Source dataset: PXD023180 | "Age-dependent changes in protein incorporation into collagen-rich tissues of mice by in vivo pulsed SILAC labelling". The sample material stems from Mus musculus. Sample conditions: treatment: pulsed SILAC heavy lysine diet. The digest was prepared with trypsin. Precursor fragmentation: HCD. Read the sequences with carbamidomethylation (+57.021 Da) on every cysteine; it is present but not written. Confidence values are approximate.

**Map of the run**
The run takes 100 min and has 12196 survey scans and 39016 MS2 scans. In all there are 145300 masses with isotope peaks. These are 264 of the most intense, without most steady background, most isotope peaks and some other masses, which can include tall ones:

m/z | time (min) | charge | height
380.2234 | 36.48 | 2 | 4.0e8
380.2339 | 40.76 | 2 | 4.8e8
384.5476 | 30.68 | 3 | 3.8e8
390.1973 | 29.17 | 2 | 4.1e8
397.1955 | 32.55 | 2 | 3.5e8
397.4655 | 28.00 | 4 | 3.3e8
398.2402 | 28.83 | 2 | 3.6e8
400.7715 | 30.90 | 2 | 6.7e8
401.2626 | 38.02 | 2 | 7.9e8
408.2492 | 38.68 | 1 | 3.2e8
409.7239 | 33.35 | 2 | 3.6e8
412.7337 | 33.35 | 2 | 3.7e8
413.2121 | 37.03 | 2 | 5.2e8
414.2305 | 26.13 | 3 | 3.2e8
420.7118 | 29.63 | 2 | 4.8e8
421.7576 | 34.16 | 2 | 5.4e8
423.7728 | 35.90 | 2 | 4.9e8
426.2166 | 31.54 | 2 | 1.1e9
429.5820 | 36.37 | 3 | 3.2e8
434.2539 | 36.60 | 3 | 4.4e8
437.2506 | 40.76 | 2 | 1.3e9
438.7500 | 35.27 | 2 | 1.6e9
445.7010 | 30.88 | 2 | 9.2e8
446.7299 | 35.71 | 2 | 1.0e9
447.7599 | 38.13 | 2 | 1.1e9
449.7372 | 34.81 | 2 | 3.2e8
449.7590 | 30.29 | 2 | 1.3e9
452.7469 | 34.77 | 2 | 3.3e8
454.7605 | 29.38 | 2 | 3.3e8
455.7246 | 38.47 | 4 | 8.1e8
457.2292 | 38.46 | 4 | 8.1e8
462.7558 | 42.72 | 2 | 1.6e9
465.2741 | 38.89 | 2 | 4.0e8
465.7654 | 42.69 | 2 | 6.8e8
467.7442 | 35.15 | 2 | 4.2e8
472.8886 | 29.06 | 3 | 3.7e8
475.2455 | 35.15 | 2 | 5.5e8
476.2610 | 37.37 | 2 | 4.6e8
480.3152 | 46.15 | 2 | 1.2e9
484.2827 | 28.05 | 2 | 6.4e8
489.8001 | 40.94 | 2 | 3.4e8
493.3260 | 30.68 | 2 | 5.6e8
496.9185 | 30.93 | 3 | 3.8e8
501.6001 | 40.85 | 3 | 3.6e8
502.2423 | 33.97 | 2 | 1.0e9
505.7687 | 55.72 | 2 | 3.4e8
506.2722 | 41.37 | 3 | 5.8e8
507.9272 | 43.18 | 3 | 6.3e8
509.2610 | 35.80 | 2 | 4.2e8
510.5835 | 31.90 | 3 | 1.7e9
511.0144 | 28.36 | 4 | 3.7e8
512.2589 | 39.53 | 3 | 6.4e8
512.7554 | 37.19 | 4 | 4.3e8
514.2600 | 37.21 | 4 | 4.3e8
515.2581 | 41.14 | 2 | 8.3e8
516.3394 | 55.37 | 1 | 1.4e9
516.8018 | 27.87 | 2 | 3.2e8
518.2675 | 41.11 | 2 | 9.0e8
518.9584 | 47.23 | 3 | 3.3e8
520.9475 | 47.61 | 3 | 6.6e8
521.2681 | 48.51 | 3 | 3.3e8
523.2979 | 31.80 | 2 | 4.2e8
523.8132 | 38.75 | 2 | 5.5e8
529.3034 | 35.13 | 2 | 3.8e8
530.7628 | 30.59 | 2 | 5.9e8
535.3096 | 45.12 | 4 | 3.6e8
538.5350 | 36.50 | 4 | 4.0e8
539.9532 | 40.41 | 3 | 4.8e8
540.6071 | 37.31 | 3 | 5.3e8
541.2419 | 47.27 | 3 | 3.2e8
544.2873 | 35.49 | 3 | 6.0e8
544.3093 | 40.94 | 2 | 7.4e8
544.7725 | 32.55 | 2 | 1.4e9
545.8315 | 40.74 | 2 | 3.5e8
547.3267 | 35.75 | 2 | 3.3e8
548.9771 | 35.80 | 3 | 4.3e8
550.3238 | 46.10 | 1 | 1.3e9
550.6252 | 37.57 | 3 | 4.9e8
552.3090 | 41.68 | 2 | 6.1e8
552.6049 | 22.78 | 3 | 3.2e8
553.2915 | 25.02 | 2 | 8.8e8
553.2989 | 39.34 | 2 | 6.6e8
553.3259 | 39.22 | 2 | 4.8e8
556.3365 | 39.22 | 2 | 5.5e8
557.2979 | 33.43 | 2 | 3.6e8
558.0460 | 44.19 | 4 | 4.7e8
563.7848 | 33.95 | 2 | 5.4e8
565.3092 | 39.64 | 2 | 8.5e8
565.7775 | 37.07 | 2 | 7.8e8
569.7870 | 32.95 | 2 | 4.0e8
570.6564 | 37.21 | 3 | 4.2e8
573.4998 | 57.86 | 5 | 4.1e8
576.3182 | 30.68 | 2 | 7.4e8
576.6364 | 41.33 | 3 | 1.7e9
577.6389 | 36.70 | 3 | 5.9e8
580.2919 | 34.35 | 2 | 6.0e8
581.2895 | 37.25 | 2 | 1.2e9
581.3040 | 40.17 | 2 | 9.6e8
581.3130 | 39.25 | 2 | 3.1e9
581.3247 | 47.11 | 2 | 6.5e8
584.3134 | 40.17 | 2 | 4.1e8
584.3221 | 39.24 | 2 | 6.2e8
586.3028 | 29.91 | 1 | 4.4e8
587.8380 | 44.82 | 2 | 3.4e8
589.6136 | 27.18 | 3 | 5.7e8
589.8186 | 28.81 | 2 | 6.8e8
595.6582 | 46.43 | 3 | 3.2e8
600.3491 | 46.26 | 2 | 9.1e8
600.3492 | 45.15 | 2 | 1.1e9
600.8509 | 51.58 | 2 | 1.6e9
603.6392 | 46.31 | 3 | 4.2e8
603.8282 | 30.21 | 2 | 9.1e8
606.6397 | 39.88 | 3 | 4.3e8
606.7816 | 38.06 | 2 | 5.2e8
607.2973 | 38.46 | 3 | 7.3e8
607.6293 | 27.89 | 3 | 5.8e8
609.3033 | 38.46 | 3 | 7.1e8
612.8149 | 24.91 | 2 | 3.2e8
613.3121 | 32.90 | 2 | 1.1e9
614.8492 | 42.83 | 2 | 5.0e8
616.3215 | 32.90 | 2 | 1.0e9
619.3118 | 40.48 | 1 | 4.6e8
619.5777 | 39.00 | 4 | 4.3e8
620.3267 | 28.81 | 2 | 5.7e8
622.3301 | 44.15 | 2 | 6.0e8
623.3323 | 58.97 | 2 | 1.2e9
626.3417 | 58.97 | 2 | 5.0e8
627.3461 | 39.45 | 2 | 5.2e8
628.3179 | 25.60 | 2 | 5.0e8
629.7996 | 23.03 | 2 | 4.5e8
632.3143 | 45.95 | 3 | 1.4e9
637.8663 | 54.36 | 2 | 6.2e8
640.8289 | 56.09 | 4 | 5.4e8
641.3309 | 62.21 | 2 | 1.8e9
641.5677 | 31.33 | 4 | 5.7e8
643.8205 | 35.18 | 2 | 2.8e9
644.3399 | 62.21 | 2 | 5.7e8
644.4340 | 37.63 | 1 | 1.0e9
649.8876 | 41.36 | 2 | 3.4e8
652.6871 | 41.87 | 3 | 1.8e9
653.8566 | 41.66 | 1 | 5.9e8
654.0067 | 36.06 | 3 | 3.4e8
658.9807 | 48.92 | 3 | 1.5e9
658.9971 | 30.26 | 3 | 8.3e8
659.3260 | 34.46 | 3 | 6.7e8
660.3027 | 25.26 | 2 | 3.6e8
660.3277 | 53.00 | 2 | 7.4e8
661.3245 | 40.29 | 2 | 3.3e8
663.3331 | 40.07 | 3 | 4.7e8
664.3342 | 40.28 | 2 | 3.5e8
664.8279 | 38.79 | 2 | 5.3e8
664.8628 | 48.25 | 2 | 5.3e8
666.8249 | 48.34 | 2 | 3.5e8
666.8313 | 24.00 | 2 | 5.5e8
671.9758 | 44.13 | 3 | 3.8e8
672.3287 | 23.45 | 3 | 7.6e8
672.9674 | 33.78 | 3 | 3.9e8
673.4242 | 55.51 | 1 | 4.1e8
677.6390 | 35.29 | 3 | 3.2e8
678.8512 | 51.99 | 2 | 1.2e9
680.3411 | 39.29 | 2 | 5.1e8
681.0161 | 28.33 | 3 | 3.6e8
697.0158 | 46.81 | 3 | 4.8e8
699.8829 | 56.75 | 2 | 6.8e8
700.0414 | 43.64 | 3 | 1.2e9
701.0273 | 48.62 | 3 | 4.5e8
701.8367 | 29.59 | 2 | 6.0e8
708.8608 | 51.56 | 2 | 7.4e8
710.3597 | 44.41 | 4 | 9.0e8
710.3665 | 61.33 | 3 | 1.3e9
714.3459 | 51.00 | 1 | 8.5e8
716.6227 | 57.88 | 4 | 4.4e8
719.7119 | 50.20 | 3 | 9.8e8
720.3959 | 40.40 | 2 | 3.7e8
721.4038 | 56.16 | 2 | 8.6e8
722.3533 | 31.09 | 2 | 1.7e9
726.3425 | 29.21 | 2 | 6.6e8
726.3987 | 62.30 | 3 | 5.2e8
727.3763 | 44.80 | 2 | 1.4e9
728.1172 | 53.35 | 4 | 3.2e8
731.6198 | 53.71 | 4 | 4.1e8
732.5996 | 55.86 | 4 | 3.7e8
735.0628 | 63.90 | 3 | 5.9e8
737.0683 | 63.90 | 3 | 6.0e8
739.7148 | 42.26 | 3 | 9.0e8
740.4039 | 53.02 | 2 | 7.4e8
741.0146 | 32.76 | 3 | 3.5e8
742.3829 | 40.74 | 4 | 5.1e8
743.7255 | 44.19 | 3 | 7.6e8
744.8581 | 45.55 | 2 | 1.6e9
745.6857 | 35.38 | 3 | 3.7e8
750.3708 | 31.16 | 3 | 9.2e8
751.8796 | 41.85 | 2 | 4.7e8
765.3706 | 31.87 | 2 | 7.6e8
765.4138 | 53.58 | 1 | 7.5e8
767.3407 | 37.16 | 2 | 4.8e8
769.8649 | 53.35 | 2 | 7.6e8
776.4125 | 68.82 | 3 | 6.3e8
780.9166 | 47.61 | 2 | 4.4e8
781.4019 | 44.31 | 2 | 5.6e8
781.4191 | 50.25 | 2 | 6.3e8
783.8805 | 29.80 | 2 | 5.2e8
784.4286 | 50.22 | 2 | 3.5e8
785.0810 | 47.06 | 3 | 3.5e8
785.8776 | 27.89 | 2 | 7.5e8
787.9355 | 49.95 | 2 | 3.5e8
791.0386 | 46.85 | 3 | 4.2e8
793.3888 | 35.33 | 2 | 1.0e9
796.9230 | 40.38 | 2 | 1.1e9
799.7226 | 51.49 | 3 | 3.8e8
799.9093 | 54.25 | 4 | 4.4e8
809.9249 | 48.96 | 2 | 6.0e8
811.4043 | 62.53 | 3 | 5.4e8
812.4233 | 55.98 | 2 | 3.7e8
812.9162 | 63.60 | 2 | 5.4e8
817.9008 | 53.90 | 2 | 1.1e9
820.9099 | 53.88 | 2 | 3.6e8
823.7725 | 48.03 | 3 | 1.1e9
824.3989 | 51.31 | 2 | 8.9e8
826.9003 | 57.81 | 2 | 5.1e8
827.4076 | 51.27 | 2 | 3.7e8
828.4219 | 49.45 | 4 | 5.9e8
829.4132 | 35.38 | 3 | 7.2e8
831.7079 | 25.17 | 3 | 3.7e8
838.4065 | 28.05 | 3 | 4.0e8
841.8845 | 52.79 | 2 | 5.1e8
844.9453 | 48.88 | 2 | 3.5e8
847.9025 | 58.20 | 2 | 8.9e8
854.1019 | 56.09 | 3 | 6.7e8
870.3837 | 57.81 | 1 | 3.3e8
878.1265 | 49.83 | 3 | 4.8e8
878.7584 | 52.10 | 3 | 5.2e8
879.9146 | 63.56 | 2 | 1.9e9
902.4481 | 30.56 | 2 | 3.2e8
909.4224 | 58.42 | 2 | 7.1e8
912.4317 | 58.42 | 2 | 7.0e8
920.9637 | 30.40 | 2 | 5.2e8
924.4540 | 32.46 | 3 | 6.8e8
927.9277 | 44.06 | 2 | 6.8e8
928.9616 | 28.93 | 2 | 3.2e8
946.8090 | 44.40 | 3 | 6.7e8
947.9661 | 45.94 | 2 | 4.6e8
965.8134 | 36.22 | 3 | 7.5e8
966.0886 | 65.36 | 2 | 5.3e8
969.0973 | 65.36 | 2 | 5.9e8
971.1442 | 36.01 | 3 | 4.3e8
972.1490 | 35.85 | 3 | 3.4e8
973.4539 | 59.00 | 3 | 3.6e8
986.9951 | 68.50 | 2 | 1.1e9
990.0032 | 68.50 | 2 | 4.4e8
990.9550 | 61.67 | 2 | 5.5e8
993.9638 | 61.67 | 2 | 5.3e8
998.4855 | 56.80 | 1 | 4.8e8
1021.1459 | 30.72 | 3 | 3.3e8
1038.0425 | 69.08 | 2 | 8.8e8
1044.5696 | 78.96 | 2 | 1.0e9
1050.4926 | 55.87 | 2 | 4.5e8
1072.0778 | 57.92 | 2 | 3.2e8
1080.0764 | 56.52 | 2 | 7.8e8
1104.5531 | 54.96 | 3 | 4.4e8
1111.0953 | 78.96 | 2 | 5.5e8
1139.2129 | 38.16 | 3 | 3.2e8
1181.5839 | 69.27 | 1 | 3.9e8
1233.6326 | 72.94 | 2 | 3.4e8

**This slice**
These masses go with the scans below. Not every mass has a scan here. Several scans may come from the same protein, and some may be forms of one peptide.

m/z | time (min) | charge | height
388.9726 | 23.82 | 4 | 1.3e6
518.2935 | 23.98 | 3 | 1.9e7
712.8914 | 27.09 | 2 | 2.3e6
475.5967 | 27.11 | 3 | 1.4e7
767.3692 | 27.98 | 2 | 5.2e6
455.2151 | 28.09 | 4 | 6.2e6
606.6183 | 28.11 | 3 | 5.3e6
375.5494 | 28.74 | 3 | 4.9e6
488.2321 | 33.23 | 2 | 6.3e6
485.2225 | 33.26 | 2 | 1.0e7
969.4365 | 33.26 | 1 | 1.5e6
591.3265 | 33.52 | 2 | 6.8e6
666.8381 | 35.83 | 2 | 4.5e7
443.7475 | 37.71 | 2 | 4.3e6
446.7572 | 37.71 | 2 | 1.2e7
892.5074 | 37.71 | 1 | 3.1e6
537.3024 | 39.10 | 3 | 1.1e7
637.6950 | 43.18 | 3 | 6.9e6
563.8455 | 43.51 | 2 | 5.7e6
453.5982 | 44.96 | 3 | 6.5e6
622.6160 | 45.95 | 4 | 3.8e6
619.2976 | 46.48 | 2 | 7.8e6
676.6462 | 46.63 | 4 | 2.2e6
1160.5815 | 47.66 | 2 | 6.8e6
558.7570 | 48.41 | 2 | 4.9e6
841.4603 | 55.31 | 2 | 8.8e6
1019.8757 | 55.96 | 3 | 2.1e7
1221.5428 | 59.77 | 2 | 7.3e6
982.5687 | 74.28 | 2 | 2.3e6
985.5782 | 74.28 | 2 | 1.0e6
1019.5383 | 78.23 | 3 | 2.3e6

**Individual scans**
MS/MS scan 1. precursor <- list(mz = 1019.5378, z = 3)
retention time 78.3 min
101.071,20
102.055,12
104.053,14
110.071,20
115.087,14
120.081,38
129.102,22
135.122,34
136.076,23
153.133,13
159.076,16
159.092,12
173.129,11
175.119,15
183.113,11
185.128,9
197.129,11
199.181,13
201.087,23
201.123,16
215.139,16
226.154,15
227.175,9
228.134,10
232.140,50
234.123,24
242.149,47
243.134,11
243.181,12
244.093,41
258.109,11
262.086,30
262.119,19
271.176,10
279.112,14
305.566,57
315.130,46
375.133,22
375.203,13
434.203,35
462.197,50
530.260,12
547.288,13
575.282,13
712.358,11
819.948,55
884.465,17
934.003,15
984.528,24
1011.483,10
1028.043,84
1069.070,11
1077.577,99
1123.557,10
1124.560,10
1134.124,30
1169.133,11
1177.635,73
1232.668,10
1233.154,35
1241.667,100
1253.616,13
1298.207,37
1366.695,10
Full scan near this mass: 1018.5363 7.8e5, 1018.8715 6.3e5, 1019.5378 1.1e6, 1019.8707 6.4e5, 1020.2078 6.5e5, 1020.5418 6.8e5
Call: AENFIQSIVSTVEPALRQEATLVVGGDGR (prob. 0.99)
From: Phosphoglucomutase-1 (Pgm1, Q9D0F9)
Annotated peaks:
* 101.071 = immonium Q
* 102.055 = immonium E
* 120.081 = immonium F
* 173.129 = SI-CO internal
* 175.119 = y1
* 183.113 = SI-H2O internal
* 185.128 = AL internal
* 197.129 = TL-H2O internal
* 201.087 = b2
* 201.123 = SI internal
* 215.139 = TL internal
* 232.140 = y2
* 234.123 = NF-CO internal
* 242.149 = IQ internal
* 244.093 = EN internal
* 258.109 = QE internal
* 262.119 = NF internal
* 315.130 = b3
* 375.203 = NFI internal
* 434.203 = a4
* 462.197 = b4
* 547.288 = a5
* 575.282 = b5
* 819.948 = y16^2
* 884.465 = y17^2
* 934.003 = y18^2
* 984.528 = y19^2
* 1028.043 = y20^2
* 1069.070 = y21-NH3^2
* 1077.577 = y21^2
* 1134.124 = y22^2
* 1169.133 = y23-NH3^2
* 1177.635 = y23^2
* 1232.668 = y24-H2O^2
* 1233.154 = y24-NH3^2
* 1241.667 = y24^2
* 1298.207 = y25^2

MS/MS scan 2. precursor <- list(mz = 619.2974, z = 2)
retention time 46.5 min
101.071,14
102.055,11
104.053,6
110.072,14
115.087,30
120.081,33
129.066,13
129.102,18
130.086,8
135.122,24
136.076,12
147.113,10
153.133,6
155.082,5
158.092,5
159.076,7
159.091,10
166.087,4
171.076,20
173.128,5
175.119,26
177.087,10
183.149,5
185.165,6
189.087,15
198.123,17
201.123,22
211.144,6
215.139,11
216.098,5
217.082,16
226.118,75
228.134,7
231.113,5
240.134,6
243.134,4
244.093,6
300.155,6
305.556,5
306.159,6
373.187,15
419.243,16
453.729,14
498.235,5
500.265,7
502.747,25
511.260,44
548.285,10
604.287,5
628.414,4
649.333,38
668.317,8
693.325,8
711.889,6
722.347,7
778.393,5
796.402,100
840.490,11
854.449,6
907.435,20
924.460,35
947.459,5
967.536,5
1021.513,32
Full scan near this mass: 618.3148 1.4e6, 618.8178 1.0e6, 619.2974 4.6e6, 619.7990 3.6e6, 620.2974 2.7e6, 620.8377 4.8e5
Call: TDPQFTELMR (prob. 0.99)
From: Citrate synthase, mitochondrial (Cs, Q9CZU6)
Annotated peaks:
* 101.071 = immonium Q
* 102.055 = immonium E
* 104.053 = immonium M
* 120.081 = immonium F
* 158.092 = y1-NH3
* 175.119 = y1
* 189.087 = a2
* 198.123 = PQ-CO internal
* 215.139 = EL-CO internal
* 217.082 = b2
* 226.118 = PQ internal
* 243.134 = EL internal
* 306.159 = y2
* 373.187 = PQF internal
* 419.243 = y3
* 453.729 = y7-H2O^2
* 502.747 = y8-NH3^2
* 511.260 = y8^2
* 548.285 = y4
* 649.333 = y5
* 778.393 = y6-H2O
* 796.402 = y6
* 907.435 = y7-NH3
* 924.460 = y7
* 1021.513 = y8

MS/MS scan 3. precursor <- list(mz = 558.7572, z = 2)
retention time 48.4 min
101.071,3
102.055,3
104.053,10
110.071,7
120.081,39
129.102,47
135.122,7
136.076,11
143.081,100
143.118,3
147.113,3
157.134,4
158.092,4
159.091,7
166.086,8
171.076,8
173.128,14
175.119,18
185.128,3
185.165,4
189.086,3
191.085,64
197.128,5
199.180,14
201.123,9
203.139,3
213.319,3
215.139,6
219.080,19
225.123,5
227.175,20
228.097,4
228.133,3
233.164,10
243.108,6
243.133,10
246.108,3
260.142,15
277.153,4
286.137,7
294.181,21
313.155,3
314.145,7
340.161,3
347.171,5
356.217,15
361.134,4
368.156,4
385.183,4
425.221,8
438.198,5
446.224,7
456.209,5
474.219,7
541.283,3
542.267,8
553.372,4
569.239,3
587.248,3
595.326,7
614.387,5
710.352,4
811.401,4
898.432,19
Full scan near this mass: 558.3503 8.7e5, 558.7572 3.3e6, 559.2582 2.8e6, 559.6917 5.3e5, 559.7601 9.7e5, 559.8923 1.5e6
Call: SMSTDGLMKF (prob. 0.99)
From: Citrate synthase, mitochondrial (Cs, Q9CZU6)
Annotated peaks:
* 104.053 = immonium M
* 120.081 = immonium F
* 166.086 = y1
* 191.085 = a2
* 219.080 = b2
* 277.153 = y2-NH3
* 286.137 = DGL internal
* 294.181 = y2
* 361.134 = STDG internal
* 425.221 = y3
* 595.326 = y5
* 710.352 = y6
* 811.401 = y7
* 898.432 = y8

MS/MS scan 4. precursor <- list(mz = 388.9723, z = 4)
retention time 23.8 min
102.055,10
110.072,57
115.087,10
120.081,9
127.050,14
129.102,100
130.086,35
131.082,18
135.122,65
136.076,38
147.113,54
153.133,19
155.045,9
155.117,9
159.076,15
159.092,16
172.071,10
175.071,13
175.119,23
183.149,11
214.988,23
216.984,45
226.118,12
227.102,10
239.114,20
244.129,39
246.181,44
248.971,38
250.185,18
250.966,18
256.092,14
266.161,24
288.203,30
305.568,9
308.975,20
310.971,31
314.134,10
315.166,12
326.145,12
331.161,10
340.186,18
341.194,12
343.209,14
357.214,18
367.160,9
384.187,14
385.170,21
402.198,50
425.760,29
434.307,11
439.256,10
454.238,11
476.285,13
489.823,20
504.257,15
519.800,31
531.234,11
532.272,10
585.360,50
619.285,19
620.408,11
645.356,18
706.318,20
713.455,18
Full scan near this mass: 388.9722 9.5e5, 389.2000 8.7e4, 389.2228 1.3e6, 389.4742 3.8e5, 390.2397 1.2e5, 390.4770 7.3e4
Call: KDSALSTHKPIEVK (prob. 0.99)
From: Isoform 2 of LIM domain-binding protein 3 (Ldb3, Q9JKS4-2) (or a close relative)
Annotated peaks:
* 102.055 = immonium E
* 110.072 = immonium H
* 129.102 = y1-H2O
* 130.086 = y1-NH3
* 147.113 = y1
* 226.118 = b2-H2O
* 227.102 = b2-NH3
* 244.129 = b2
* 246.181 = y2
* 314.134 = b3-NH3
* 326.145 = STH internal
* 331.161 = b3
* 340.186 = PIE internal
* 357.214 = y3-H2O
* 384.187 = b4-H2O
* 385.170 = b4-NH3
* 402.198 = b4
* 425.760 = y7^2
* 439.256 = PIEV internal
* 454.238 = STHK internal
* 476.285 = y8^2
* 519.800 = y9^2
* 585.360 = y5
* 713.455 = y6

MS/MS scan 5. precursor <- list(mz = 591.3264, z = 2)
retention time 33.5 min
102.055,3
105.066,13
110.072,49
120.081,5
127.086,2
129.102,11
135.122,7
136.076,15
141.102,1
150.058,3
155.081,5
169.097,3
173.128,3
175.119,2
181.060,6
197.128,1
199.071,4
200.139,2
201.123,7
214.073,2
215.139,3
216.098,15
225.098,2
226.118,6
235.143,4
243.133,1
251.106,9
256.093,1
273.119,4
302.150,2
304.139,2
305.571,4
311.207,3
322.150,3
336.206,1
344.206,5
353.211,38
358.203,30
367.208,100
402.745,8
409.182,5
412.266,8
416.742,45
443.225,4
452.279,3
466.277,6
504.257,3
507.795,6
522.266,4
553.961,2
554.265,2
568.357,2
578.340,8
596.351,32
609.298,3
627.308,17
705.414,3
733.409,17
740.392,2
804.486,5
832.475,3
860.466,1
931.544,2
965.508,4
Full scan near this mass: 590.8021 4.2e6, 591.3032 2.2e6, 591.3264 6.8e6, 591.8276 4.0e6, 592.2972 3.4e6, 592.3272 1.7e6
Call: RAALPSHVVTM (prob. 0.98)
From: Citrate synthase, mitochondrial (Cs, Q9CZU6)
Annotated peaks:
* 110.072 = immonium H
* 150.058 = y1
* 173.128 = VT-CO internal
* 201.123 = VT internal
* 225.098 = SH internal
* 251.106 = y2
* 304.139 = PSH-H2O internal
* 322.150 = PSH internal
* 358.203 = b7-H2O^2
* 367.208 = b7^2
* 412.266 = b4
* 416.742 = b8^2
* 466.277 = b9^2
* 507.795 = b10-H2O^2
* 568.357 = a6
* 578.340 = b6-H2O
* 596.351 = b6
* 705.414 = a7
* 733.409 = b7
* 804.486 = a8
* 832.475 = b8
* 931.544 = b9

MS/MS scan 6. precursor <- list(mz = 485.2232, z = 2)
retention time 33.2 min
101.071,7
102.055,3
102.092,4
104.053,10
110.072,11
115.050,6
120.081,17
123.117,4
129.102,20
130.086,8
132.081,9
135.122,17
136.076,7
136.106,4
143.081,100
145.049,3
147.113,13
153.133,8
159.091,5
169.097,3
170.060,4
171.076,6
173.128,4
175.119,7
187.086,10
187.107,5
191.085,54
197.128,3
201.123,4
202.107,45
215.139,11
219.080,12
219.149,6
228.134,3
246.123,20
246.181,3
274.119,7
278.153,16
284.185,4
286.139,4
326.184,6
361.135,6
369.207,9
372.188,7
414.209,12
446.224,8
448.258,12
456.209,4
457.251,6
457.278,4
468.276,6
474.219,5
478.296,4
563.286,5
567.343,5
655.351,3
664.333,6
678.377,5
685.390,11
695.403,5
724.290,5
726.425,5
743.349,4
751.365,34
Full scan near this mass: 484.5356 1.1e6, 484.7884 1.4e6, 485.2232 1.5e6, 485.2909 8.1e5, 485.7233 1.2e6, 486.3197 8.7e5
Relative to scan 3, the neutral mass is about 147.07 Da lighter. Recurring here: that scan's b2. Shifted by that mass: scan 3's y2 to 147.113 (y1 here), y3 to 278.153 (y2 here), y5 to 448.258 (y4 here), y6 to 563.286 (y5 here), y7 to 664.333 (y6 here).
Call: SMSTDGLMK (prob. 0.99)
From: Citrate synthase, mitochondrial (Cs, Q9CZU6)
Annotated peaks:
* 104.053 = immonium M
* 129.102 = y1-H2O
* 130.086 = y1-NH3
* 147.113 = y1
* 191.085 = a2
* 219.080 = b2
* 278.153 = y2
* 286.139 = DGL internal
* 361.135 = STDG internal
* 448.258 = y4
* 563.286 = y5
* 664.333 = y6
* 751.365 = y7

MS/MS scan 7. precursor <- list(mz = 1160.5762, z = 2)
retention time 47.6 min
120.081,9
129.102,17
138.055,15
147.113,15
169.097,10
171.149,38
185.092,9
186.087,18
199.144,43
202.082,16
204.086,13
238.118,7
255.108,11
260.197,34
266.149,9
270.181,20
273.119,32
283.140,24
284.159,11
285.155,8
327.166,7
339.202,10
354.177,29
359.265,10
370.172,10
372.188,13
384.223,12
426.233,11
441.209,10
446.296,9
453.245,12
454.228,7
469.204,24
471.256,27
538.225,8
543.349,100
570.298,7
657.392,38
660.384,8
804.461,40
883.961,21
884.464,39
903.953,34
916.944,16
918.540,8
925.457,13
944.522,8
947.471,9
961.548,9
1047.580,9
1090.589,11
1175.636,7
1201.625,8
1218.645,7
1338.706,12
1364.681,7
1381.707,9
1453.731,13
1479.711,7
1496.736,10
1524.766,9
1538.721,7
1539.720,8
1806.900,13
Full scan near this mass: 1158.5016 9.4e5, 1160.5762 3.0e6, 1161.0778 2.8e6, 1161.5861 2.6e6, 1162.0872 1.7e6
Call: VVANSPANADYQER(+0.98)FNPSVLK (prob. 0.90)
From: Isoform 2 of LIM domain-binding protein 3 (Ldb3, Q9JKS4-2) (or a close relative)
Annotated peaks:
* 120.081 = immonium F
* 129.102 = y1-H2O
* 147.113 = y1
* 169.097 = PA internal
* 171.149 = a2
* 185.092 = SP internal
* 186.087 = AN internal
* 199.144 = b2
* 202.082 = NS internal
* 255.108 = ANS-H2O internal
* 260.197 = y2
* 266.149 = PSV-H2O internal
* 270.181 = b3
* 273.119 = ANS internal
* 283.140 = PAN internal
* 284.159 = PSV internal
* 285.155 = VAN internal
* 354.177 = PANA internal
* 359.265 = y3
* 370.172 = ANSP internal
* 372.188 = VANS internal
* 384.223 = b4
* 446.296 = y4
* 453.245 = b5-H2O
* 454.228 = b5-NH3
* 469.204 = PANAD internal
* 471.256 = b5
* 543.349 = y5
* 657.392 = y6
* 804.461 = y7
* 916.944 = y16-NH3^2
* 925.457 = y16^2
* 944.522 = y8-NH3
* 961.548 = y8
* 1090.589 = y9
* 1201.625 = y10-NH3
* 1218.645 = y10
* 1364.681 = y11-NH3
* 1381.707 = y11
* 1479.711 = y12-NH3
* 1496.736 = y12

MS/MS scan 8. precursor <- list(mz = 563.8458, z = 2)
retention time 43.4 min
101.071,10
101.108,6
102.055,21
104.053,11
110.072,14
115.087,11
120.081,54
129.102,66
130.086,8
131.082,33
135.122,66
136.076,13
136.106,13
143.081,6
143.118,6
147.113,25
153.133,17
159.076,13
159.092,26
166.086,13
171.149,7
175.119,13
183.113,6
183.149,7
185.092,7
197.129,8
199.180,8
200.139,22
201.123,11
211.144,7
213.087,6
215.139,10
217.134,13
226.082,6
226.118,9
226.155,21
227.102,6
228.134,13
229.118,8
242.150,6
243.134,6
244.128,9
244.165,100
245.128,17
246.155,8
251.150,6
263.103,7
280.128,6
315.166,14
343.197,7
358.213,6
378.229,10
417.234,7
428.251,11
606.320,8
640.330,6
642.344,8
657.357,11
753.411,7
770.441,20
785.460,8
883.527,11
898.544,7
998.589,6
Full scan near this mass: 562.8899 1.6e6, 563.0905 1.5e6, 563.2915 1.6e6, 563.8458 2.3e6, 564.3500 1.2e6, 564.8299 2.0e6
Call: KDVLSNLIPK (prob. 0.99)
From: Citrate synthase, mitochondrial (Cs, Q9CZU6)
Annotated peaks:
* 101.108 = a1
* 129.102 = y1-H2O
* 130.086 = y1-NH3
* 147.113 = y1
* 226.118 = b2-H2O
* 226.155 = y2-H2O
* 227.102 = b2-NH3
* 244.128 = b2
* 244.165 = y2
* 315.166 = LSN internal
* 343.197 = b3
* 428.251 = LSNL internal
* 640.330 = b6-NH3
* 657.357 = b6
* 753.411 = b7-NH3
* 770.441 = b7
* 883.527 = b8
* 998.589 = y9

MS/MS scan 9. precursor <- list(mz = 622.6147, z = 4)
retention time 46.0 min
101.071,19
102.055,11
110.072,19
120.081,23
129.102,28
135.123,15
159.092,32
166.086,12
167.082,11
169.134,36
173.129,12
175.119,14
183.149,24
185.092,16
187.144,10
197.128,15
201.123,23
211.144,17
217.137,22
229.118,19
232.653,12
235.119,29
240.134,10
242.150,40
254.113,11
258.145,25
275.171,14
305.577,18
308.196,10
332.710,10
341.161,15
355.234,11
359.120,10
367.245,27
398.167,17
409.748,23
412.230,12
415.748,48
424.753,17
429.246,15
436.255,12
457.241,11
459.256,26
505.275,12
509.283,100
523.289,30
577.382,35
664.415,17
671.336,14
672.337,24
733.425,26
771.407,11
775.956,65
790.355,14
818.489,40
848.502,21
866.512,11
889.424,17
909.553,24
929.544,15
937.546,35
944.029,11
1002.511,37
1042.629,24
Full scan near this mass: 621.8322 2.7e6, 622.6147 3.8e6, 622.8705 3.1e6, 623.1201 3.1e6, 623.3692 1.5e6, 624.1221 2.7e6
Call: RPIPISTTAPPIQSPLPVIPHQK (prob. 0.90)
From: Isoform 2 of LIM domain-binding protein 3 (Ldb3, Q9JKS4-2) (or a close relative)
Annotated peaks:
* 101.071 = immonium Q
* 110.072 = immonium H
* 129.102 = y1-H2O
* 175.119 = b3-H2O^2
* 232.653 = b4^2
* 258.145 = y2-NH3
* 275.171 = y2
* 308.196 = PIP internal
* 332.710 = b6^2
* 367.245 = b3
* 409.748 = y7^2
* 412.230 = y3
* 424.753 = b8-H2O^2
* 436.255 = PPIQ internal
* 509.283 = y4
* 523.289 = PPIQS internal
* 577.382 = b5
* 664.415 = b6
* 775.956 = y14^2
* 818.489 = y7
* 848.502 = b8-H2O
* 866.512 = b8
* 909.553 = a9
* 937.546 = b9

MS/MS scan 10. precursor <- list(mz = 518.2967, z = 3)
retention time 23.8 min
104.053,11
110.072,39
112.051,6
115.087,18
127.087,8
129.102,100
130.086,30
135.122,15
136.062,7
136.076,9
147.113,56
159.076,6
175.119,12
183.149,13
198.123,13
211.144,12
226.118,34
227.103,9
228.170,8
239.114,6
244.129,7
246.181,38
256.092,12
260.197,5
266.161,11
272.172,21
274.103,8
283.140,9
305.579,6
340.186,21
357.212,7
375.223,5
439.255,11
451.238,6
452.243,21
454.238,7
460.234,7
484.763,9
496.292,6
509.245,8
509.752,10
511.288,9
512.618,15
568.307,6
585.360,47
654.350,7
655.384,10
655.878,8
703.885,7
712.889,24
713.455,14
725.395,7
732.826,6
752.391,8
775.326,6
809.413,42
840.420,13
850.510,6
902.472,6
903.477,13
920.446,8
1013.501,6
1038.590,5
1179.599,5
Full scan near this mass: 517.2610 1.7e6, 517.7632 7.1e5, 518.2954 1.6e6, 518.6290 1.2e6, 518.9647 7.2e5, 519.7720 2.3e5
Same neutral mass as scan 4, at another charge and at about the same time. The peaks in common include scan 4's b2, y1, y2, y5 and y6.
Call: KDSALSTHKPIEVK (prob. 0.99)
From: Isoform 2 of LIM domain-binding protein 3 (Ldb3, Q9JKS4-2) (or a close relative)
Annotated peaks:
* 110.072 = immonium H
* 129.102 = y1-H2O
* 130.086 = y1-NH3
* 147.113 = y1
* 159.076 = SA internal
* 183.149 = PI-CO internal
* 211.144 = PI internal
* 226.118 = b2-H2O
* 227.103 = b2-NH3
* 228.170 = y2-H2O
* 239.114 = TH internal
* 244.129 = b2
* 246.181 = y2
* 256.092 = DSA-H2O internal
* 266.161 = HK internal
* 274.103 = DSA internal
* 340.186 = PIE internal
* 357.212 = y3-H2O
* 375.223 = y3
* 439.255 = PIEV internal
* 454.238 = STHK internal
* 484.763 = b9^2
* 511.288 = y9-NH3^2
* 512.618 = prec-NH3^3
* 585.360 = y5
* 654.350 = b12^2
* 703.885 = b13^2
* 712.889 = y13^2
* 713.455 = y6
* 840.420 = b8
* 850.510 = y7
* 1038.590 = y9

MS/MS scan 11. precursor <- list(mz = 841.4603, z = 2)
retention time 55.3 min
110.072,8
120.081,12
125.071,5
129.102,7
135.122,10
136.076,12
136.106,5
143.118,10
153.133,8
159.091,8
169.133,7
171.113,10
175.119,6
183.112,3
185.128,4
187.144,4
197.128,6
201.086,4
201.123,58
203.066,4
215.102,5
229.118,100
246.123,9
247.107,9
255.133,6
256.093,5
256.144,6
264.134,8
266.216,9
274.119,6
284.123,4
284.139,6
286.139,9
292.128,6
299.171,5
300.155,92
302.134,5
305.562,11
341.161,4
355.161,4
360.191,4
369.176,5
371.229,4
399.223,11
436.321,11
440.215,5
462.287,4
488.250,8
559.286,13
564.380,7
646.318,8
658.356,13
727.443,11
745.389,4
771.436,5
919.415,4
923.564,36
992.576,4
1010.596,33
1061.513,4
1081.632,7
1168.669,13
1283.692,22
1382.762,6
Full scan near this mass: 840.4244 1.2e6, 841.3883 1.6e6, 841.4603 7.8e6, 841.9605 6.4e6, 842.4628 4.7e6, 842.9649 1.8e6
Call: DLAVDSASPVYQAVIK(+6.02) (prob. 0.99)
From: Isoform 2 of LIM domain-binding protein 3 (Ldb3, Q9JKS4-2) (or a close relative)
Annotated peaks:
* 135.122 = y1-H2O
* 136.076 = immonium Y
* 136.106 = y1-NH3
* 143.118 = AV-CO internal
* 153.133 = y1
* 169.133 = PV-CO internal
* 171.113 = AV internal
* 185.128 = LA internal
* 197.128 = PV internal
* 201.123 = a2
* 203.066 = DS internal
* 215.102 = VD internal
* 229.118 = b2
* 264.134 = YQ-CO internal
* 266.216 = y2
* 284.123 = VDS-H2O internal
* 286.139 = AVD internal
* 292.128 = YQ internal
* 299.171 = QAV internal
* 300.155 = b3
* 302.134 = VDS internal
* 360.191 = PVY internal
* 371.229 = a4
* 399.223 = b4
* 436.321 = y4
* 462.287 = y8^2
* 488.250 = PVYQ internal
* 559.286 = PVYQA internal
* 564.380 = y5
* 658.356 = PVYQAV internal
* 727.443 = y6
* 923.564 = y8
* 1010.596 = y9
* 1081.632 = y10
* 1168.669 = y11
* 1283.692 = y12
* 1382.762 = y13

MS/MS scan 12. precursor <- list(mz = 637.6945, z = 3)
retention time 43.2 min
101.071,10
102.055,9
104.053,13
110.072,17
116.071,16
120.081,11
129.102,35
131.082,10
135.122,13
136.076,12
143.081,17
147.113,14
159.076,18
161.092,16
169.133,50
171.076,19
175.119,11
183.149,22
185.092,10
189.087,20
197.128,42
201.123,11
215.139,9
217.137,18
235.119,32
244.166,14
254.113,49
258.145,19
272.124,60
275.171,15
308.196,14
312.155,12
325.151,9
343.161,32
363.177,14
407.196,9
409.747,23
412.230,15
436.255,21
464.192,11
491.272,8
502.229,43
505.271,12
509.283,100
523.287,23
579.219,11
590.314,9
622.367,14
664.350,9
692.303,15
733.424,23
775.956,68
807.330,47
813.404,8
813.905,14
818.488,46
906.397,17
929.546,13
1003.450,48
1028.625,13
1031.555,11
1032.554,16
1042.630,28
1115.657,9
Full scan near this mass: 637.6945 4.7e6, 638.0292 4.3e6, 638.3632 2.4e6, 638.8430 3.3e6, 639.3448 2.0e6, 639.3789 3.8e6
Relative to scan 9, this peptide measures about 576.37 Da lighter. The peaks in common include that scan's y2, y3, y4, y7, y7^2 and y14^2.
Call: STTAPPIQSPLPVIPHQK (prob. 0.99)
From: Isoform 2 of LIM domain-binding protein 3 (Ldb3, Q9JKS4-2) (or a close relative)
Annotated peaks:
* 101.071 = immonium Q
* 110.072 = immonium H
* 129.102 = y1-H2O
* 147.113 = y1
* 161.092 = a2
* 171.076 = b2-H2O
* 189.087 = b2
* 258.145 = y2-NH3
* 272.124 = b3-H2O
* 275.171 = y2
* 308.196 = PPI internal
* 343.161 = b4-H2O
* 363.177 = PHQ internal
* 409.747 = y7^2
* 412.230 = y3
* 436.255 = PPIQ internal
* 491.272 = y4-H2O
* 509.283 = y4
* 523.287 = PPIQS internal
* 622.367 = y5
* 775.956 = y14^2
* 818.488 = y7
* 1028.625 = y9
* 1115.657 = y10

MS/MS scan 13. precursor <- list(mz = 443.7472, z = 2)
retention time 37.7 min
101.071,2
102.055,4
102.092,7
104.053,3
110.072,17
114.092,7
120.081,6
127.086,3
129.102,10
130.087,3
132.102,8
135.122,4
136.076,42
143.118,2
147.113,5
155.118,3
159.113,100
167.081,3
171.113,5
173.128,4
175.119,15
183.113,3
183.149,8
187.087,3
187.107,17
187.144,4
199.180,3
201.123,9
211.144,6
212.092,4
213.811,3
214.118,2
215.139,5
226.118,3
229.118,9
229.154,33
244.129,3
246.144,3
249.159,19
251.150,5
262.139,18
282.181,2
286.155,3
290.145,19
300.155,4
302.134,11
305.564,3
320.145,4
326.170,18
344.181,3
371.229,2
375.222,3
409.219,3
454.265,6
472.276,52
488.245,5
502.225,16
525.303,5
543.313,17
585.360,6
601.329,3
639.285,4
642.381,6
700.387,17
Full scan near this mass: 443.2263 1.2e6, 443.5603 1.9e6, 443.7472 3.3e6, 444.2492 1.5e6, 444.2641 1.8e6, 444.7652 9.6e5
Call: TAELPLDK (prob. 0.99)
From: Metal-response element-binding transcription factor 2 (Mtf2, Q02395)
Annotated peaks:
* 102.055 = immonium E
* 129.102 = y1-H2O
* 130.087 = y1-NH3
* 147.113 = y1
* 244.129 = y2-H2O
* 262.139 = y2
* 302.134 = b3
* 375.222 = y3
* 454.265 = y4-H2O
* 472.276 = y4
* 585.360 = y5

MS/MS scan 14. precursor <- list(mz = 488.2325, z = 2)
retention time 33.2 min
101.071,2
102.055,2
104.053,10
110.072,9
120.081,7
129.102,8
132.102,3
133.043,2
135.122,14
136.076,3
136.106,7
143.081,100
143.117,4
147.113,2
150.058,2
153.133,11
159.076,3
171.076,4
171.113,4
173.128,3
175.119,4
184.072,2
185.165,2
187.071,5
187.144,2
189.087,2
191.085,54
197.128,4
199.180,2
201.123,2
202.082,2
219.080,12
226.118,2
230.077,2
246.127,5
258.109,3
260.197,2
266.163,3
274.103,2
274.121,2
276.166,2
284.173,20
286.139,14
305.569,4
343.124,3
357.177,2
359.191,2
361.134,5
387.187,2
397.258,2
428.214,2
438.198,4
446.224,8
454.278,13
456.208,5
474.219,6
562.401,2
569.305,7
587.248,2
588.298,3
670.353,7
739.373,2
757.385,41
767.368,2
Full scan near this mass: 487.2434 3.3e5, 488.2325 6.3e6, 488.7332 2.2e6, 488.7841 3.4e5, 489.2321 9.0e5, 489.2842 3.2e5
Compared with scan 6, this peptide measures about 6.02 Da heavier. Shared peaks include scan 6's b2. Shifted by that mass: scan 6's y1 to 153.133, y2 to 284.173, y4 to 454.278, y5 to 569.305, y6 to 670.353.
Call: SMSTDGLMK(+6.02) (prob. 0.99)
From: Citrate synthase, mitochondrial (Cs, Q9CZU6)
Annotated peaks:
* 104.053 = immonium M
* 135.122 = y1-H2O
* 136.106 = y1-NH3
* 153.133 = y1
* 191.085 = a2
* 219.080 = b2
* 266.163 = y2-H2O
* 274.103 = TDG internal
* 284.173 = y2
* 286.139 = DGL internal
* 361.134 = STDG internal
* 387.187 = TDGL internal
* 397.258 = y3
* 454.278 = y4
* 569.305 = y5
* 670.353 = y6
* 739.373 = y7-H2O
* 757.385 = y7

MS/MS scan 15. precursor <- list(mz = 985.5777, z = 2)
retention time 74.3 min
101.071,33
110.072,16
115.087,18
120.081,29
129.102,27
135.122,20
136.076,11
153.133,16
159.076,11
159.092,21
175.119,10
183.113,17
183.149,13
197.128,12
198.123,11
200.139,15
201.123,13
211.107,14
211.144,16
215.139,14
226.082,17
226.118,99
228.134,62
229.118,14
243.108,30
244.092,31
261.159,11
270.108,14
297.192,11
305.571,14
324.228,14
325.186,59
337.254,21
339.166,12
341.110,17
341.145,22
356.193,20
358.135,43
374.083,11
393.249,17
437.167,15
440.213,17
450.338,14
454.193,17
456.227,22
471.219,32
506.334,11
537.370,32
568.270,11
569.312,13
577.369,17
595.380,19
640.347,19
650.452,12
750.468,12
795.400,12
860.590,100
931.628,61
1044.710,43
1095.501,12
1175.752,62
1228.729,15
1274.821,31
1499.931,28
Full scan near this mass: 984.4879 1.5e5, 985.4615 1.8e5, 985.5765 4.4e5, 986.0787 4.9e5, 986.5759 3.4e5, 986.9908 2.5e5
Call: INQDPQVMLAPLISIALK(+6.02) (prob. 0.99)
From: Phosphoglucomutase-1 (Pgm1, Q9D0F9)
Annotated peaks:
* 101.071 = immonium Q
* 135.122 = y1-H2O
* 153.133 = y1
* 183.113 = IS-H2O internal
* 183.149 = PL-CO internal
* 198.123 = PQ-CO internal
* 200.139 = a2
* 201.123 = IS internal
* 211.107 = b2-NH3
* 211.144 = PL internal
* 226.118 = PQ internal
* 228.134 = b2
* 243.108 = NQ internal
* 244.092 = QD internal
* 324.228 = PLI internal
* 325.186 = PQV internal
* 337.254 = y3
* 339.166 = b3-NH3
* 341.145 = QDP internal
* 356.193 = b3
* 358.135 = NQD internal
* 440.213 = DPQV internal
* 450.338 = y4
* 454.193 = b4-NH3
* 456.227 = PQVM internal
* 471.219 = b4
* 537.370 = y5
* 568.270 = b5
* 569.312 = PQVML internal
* 595.380 = PLISIA internal
* 640.347 = PQVMLA internal
* 650.452 = y6
* 750.468 = y14^2
* 795.400 = b7
* 860.590 = y8
* 931.628 = y9
* 1044.710 = y10
* 1175.752 = y11
* 1274.821 = y12
* 1499.931 = y14

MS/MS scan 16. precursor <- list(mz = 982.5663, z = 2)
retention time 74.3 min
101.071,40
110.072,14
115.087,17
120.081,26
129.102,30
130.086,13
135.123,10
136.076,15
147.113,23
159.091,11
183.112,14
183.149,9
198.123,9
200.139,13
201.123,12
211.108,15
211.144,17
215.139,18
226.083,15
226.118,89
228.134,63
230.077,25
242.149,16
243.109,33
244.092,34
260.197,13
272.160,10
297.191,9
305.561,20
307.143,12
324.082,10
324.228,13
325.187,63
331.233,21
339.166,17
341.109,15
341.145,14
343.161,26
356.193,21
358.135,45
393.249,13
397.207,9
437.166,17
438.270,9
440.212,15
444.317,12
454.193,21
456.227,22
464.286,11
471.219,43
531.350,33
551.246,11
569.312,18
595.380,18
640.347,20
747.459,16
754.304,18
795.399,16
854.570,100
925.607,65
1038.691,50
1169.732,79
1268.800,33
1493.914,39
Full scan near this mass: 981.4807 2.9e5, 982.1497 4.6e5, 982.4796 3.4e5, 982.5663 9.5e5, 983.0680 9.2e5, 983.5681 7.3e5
Against scan 15, the neutral mass is about 6.02 Da lighter. The peaks in common include scan 15's b2, b3, b4 and b7. Shifted by that mass: scan 15's y1 to 147.113, y3 to 331.233, y4 to 444.317, y5 to 531.350, y8 to 854.570.
Call: INQDPQVMLAPLISIALK (prob. 0.99)
From: Phosphoglucomutase-1 (Pgm1, Q9D0F9)
Annotated peaks:
* 101.071 = immonium Q
* 129.102 = y1-H2O
* 130.086 = y1-NH3
* 147.113 = y1
* 183.112 = IS-H2O internal
* 183.149 = PL-CO internal
* 198.123 = PQ-CO internal
* 200.139 = a2
* 201.123 = IS internal
* 211.108 = b2-NH3
* 211.144 = PL internal
* 226.118 = PQ internal
* 228.134 = b2
* 243.109 = NQ internal
* 244.092 = QD internal
* 260.197 = y2
* 272.160 = SIA internal
* 324.228 = PLI internal
* 325.187 = PQV internal
* 331.233 = y3
* 339.166 = b3-NH3
* 341.145 = QDP internal
* 356.193 = b3
* 358.135 = NQD internal
* 440.212 = DPQV internal
* 444.317 = y4
* 454.193 = b4-NH3
* 456.227 = PQVM internal
* 471.219 = b4
* 531.350 = y5
* 551.246 = b5-NH3
* 569.312 = PQVML internal
* 595.380 = PLISIA internal
* 640.347 = PQVMLA internal
* 747.459 = y14^2
* 795.399 = b7
* 854.570 = y8
* 925.607 = y9
* 1038.691 = y10
* 1169.732 = y11
* 1268.800 = y12
* 1493.914 = y14

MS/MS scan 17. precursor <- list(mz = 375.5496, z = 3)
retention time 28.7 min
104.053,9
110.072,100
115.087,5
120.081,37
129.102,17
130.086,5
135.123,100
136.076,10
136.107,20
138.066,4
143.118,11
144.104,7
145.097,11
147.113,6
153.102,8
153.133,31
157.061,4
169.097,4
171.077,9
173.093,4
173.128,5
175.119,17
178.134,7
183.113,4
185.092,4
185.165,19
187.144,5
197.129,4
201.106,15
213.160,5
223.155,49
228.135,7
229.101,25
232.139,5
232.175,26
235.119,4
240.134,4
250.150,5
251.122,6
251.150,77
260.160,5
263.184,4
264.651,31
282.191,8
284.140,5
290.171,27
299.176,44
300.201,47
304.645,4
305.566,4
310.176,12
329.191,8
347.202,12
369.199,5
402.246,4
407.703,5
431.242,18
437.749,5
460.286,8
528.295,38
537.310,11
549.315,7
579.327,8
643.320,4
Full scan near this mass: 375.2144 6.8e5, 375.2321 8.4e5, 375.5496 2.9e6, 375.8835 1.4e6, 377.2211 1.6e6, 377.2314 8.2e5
Call: HLPK(+6.02)DPMFK(+6.02) (prob. 0.99)
From: Citrate synthase, mitochondrial (Cs, Q9CZU6)
Annotated peaks:
* 104.053 = immonium M
* 110.072 = immonium H
* 120.081 = immonium F
* 135.123 = y1-H2O
* 136.107 = y1-NH3
* 153.133 = y1
* 201.106 = PM-CO internal
* 223.155 = a2
* 229.101 = PM internal
* 232.175 = PK(+6.02) internal
* 250.150 = K(+6.02)D internal
* 251.150 = b2
* 264.651 = y4^2
* 282.191 = y2-H2O
* 290.171 = b5-H2O^2
* 299.176 = b5^2
* 300.201 = y2
* 347.202 = PK(+6.02)D internal
* 431.242 = y3
* 437.749 = y7^2
* 460.286 = LPK(+6.02)D internal
* 528.295 = y4
* 643.320 = y5

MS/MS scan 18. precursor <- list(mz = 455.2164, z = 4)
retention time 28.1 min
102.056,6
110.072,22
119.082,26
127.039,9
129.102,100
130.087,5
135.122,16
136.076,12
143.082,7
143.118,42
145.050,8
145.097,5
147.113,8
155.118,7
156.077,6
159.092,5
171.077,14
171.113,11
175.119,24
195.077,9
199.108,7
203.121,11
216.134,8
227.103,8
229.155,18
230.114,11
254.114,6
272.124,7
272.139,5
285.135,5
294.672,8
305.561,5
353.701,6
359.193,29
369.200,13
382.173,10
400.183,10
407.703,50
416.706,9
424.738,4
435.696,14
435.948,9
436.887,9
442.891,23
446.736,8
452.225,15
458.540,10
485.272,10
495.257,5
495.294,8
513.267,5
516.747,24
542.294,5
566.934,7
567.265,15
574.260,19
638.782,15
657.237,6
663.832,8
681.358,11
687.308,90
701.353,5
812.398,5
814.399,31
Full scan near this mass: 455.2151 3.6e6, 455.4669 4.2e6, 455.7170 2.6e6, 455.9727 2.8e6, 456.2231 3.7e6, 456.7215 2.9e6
Call: TQSKPEDEADEWARR (prob. 0.99)
From: Isoform 2 of LIM domain-binding protein 3 (Ldb3, Q9JKS4-2) (or a close relative)
Annotated peaks:
* 102.056 = immonium E
* 159.092 = immonium W
* 175.119 = y1
* 230.114 = b2
* 294.672 = y4^2
* 359.193 = y5^2
* 407.703 = y6-H2O^2
* 416.706 = y6^2
* 452.225 = y7^2
* 458.540 = y11^3
* 516.747 = y8^2
* 542.294 = b5
* 574.260 = y9^2
* 638.782 = y10^2
* 657.237 = PEDEAD internal
* 687.308 = y11^2
* 814.399 = y6-H2O

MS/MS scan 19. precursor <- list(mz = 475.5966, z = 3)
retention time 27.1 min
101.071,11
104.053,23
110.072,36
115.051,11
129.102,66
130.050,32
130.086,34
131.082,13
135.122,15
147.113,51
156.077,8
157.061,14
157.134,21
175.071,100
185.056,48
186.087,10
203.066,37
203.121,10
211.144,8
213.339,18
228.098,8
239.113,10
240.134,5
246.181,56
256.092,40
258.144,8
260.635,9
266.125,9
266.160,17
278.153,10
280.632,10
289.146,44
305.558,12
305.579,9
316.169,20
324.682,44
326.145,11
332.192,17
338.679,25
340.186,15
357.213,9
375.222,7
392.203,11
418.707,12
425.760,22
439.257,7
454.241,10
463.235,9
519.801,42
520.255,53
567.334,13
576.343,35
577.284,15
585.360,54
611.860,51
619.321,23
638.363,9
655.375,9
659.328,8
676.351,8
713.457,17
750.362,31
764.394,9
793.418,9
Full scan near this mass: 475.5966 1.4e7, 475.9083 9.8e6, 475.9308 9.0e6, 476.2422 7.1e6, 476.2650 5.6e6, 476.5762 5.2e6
Relative to scan 4, this peptide measures about 128.09 Da lighter. Recurring here: that scan's y1, y2, y5, y6, y7^2 and y9^2. Moved by the same mass: scan 4's b3 to 203.066 (b2 here).
Call: DSALSTHKPIEVK (prob. 0.99)
From: Isoform 2 of LIM domain-binding protein 3 (Ldb3, Q9JKS4-2) (or a close relative)
Annotated peaks:
* 110.072 = immonium H
* 129.102 = y1-H2O
* 130.086 = y1-NH3
* 147.113 = y1
* 175.071 = a2
* 185.056 = b2-H2O
* 203.066 = b2
* 211.144 = PI internal
* 239.113 = TH internal
* 246.181 = y2
* 256.092 = b3-H2O
* 266.160 = HK internal
* 326.145 = STH internal
* 340.186 = PIE internal
* 357.213 = y3-H2O
* 375.222 = y3
* 425.760 = y7^2
* 439.257 = PIEV internal
* 454.241 = STHK internal
* 519.801 = y9^2
* 567.334 = y10-H2O^2
* 576.343 = y10^2
* 585.360 = y5
* 611.860 = y11^2
* 655.375 = y12^2
* 713.457 = y6

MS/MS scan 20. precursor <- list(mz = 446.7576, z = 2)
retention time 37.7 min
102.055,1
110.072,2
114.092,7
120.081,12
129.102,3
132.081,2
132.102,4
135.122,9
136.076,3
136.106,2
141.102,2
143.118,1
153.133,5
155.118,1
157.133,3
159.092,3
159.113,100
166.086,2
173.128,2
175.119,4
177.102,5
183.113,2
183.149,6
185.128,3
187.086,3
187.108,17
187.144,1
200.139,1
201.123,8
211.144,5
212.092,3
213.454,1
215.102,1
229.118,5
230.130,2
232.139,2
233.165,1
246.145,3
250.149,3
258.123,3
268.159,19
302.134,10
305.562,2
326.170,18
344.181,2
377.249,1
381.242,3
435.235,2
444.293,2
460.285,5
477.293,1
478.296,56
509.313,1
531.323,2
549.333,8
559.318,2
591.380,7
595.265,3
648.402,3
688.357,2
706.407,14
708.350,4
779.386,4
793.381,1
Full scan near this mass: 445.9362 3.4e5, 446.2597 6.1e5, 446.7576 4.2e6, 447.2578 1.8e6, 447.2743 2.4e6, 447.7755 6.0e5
Compared with scan 13, the neutral mass is about 6.02 Da heavier. Recurring here: scan 13's b3. Shifted by that mass: scan 13's y1 to 153.133, y2 to 268.159, y3 to 381.242, y4 to 478.296, y5 to 591.380.
Call: TAELPLDK(+6.02) (prob. 0.99)
From: Metal-response element-binding transcription factor 2 (Mtf2, Q02395)
Annotated peaks:
* 102.055 = immonium E
* 135.122 = y1-H2O
* 136.106 = y1-NH3
* 153.133 = y1
* 250.149 = y2-H2O
* 268.159 = y2
* 302.134 = b3
* 326.170 = PLD internal
* 381.242 = y3
* 460.285 = y4-H2O
* 478.296 = y4
* 591.380 = y5

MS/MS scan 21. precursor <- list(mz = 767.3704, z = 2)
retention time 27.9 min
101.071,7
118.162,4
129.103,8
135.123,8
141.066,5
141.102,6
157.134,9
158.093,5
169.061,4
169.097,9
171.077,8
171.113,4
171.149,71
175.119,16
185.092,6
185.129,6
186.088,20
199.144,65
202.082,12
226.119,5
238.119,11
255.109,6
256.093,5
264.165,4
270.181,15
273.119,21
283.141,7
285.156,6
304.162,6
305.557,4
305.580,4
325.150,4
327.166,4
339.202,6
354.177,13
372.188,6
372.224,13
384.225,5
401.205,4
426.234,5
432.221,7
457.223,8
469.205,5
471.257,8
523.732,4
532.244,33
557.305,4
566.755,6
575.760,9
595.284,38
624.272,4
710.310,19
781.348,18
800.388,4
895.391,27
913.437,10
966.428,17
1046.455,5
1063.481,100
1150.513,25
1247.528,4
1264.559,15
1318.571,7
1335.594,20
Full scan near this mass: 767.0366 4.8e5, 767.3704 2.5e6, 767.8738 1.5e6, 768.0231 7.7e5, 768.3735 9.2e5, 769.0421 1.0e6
Relative to scan 7, this peptide measures about 786.41 Da lighter. Recurring here: that scan's b2, b3, b4 and b5. Shifted by that mass, divided by the ion's charge: that scan's y11 to 595.284 (y4 here), y12 to 710.310 (y5 here), y16^2 to 532.244 (y9^2 here).
Call: VVANSPANADYQER (prob. 0.99)
From: Isoform 2 of LIM domain-binding protein 3 (Ldb3, Q9JKS4-2) (or a close relative)
Annotated peaks:
* 101.071 = immonium Q
* 141.102 = PA-CO internal
* 158.093 = y1-NH3
* 169.097 = PA internal
* 171.113 = VA internal
* 171.149 = a2
* 175.119 = y1
* 185.092 = SP internal
* 186.088 = AN internal
* 199.144 = b2
* 202.082 = NS internal
* 255.109 = ANS-H2O internal
* 270.181 = b3
* 273.119 = ANS internal
* 283.141 = PAN internal
* 285.156 = VAN internal
* 304.162 = y2
* 354.177 = PANA internal
* 372.188 = VANS internal
* 384.225 = b4
* 432.221 = y3
* 469.205 = PANAD internal
* 471.257 = b5
* 523.732 = y9-NH3^2
* 532.244 = y9^2
* 566.755 = y10-H2O^2
* 575.760 = y10^2
* 595.284 = y4
* 624.272 = y11-NH3^2
* 710.310 = y5
* 781.348 = y6
* 895.391 = y7
* 966.428 = y8
* 1046.455 = y9-NH3
* 1063.481 = y9
* 1150.513 = y10
* 1247.528 = y11-NH3
* 1264.559 = y11
* 1318.571 = y12-NH3
* 1335.594 = y12

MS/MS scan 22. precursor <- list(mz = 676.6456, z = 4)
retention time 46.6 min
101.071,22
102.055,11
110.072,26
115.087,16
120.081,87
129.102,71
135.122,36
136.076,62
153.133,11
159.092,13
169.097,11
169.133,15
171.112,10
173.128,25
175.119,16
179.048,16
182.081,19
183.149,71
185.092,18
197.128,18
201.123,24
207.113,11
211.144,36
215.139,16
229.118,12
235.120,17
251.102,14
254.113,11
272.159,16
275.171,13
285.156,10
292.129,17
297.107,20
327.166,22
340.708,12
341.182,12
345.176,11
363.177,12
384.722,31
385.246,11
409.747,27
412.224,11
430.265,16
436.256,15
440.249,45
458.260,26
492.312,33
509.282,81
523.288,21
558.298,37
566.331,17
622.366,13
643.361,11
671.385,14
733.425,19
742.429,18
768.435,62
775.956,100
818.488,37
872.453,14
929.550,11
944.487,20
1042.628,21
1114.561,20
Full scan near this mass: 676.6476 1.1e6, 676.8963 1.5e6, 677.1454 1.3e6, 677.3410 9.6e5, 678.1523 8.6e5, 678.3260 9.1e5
Call: SKR(+0.98)PIPISTTAPPIQSPLPVIPHQK (prob. 0.25); or SKRPIPISTTAPPIQSPLPVIPHQK via the M+1 peak (prob. 0.05); or another sequence or form (prob. 0.70)
The extra dalton could be deamidation or an isotope peak.
From: Isoform 2 of LIM domain-binding protein 3 (Ldb3, Q9JKS4-2) (or a close relative), if the peptide is right
Annotated peaks, assuming the first:
* 101.071 = immonium Q
* 110.072 = immonium H
* 129.102 = y1-H2O
* 275.171 = y2
* 340.708 = b6^2
* 363.177 = PHQ internal
* 409.747 = y7^2
* 436.256 = PPIQ internal
* 509.282 = y4
* 523.288 = PPIQS internal
* 566.331 = b5-NH3
* 622.366 = y5
* 775.956 = y14^2
* 818.488 = y7

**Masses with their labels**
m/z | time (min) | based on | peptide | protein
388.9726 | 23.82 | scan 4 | KDSALSTHKPIEVK | Ldb3 (or a close relative)
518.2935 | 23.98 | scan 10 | KDSALSTHKPIEVK | Ldb3 (or a close relative)
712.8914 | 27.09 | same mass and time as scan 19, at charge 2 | DSALSTHKPIEVK | Ldb3 (or a close relative)
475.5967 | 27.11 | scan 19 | DSALSTHKPIEVK | Ldb3 (or a close relative)
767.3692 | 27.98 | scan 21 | VVANSPANADYQER | Ldb3 (or a close relative)
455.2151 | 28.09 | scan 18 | TQSKPEDEADEWARR | Ldb3 (or a close relative)
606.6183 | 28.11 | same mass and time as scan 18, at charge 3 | TQSKPEDEADEWARR | Ldb3 (or a close relative)
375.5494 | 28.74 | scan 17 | HLPK(+6.02)DPMFK(+6.02) | Cs
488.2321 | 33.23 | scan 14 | SMSTDGLMK(+6.02) | Cs
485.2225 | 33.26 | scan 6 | SMSTDGLMK | Cs
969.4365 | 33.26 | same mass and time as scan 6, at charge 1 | SMSTDGLMK | Cs
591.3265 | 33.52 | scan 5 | RAALPSHVVTM | Cs
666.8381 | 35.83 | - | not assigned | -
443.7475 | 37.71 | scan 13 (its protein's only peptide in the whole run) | TAELPLDK | Mtf2 (rests on one peptide)
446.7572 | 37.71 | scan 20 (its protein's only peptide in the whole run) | TAELPLDK(+6.02) | Mtf2 (rests on one peptide)
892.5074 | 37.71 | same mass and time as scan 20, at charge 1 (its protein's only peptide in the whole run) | TAELPLDK(+6.02) | Mtf2 (rests on one peptide)
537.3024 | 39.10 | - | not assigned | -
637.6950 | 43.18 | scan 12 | STTAPPIQSPLPVIPHQK | Ldb3 (or a close relative)
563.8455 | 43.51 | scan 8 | KDVLSNLIPK | Cs
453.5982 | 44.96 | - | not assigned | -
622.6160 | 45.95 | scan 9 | RPIPISTTAPPIQSPLPVIPHQK | Ldb3 (or a close relative)
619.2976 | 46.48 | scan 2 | TDPQFTELMR | Cs
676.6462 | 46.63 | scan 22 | SKR(+0.98)PIPISTTAPPIQSPLPVIPHQK (only a guess) | Ldb3 (or a close relative), if the peptide is right
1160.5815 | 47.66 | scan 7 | VVANSPANADYQER(+0.98)FNPSVLK | Ldb3 (or a close relative)
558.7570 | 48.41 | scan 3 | SMSTDGLMKF | Cs
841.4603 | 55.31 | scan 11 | DLAVDSASPVYQAVIK(+6.02) | Ldb3 (or a close relative)
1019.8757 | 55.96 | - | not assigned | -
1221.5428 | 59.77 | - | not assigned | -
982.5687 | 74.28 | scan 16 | INQDPQVMLAPLISIALK | Pgm1
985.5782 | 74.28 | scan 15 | INQDPQVMLAPLISIALK(+6.02) | Pgm1
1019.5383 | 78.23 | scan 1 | AENFIQSIVSTVEPALRQEATLVVGGDGR | Pgm1

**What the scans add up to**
- Scans 1, 15 and 16: 2 peptides of Phosphoglucomutase-1 (Pgm1, Q9D0F9). These scans cover residues 36-64 and 528-545 of its 562 residues.
- Scans 2, 3, 5, 6, 8, 14 and 17: 6 peptides of Citrate synthase, mitochondrial (Cs, Q9CZU6). These scans cover residues 34-43, 144-154, 247-256, 367-375 and 451-460 of its 464 residues.
- Scans 4, 7, 9, 10, 11, 12, 18, 19 and 21: 8 peptides of Isoform 2 of LIM domain-binding protein 3 (Ldb3, Q9JKS4-2). These scans cover residues 85-141 and 194-224 of its 684 residues. Each could also come from a close relative. Scan 22 may belong here too.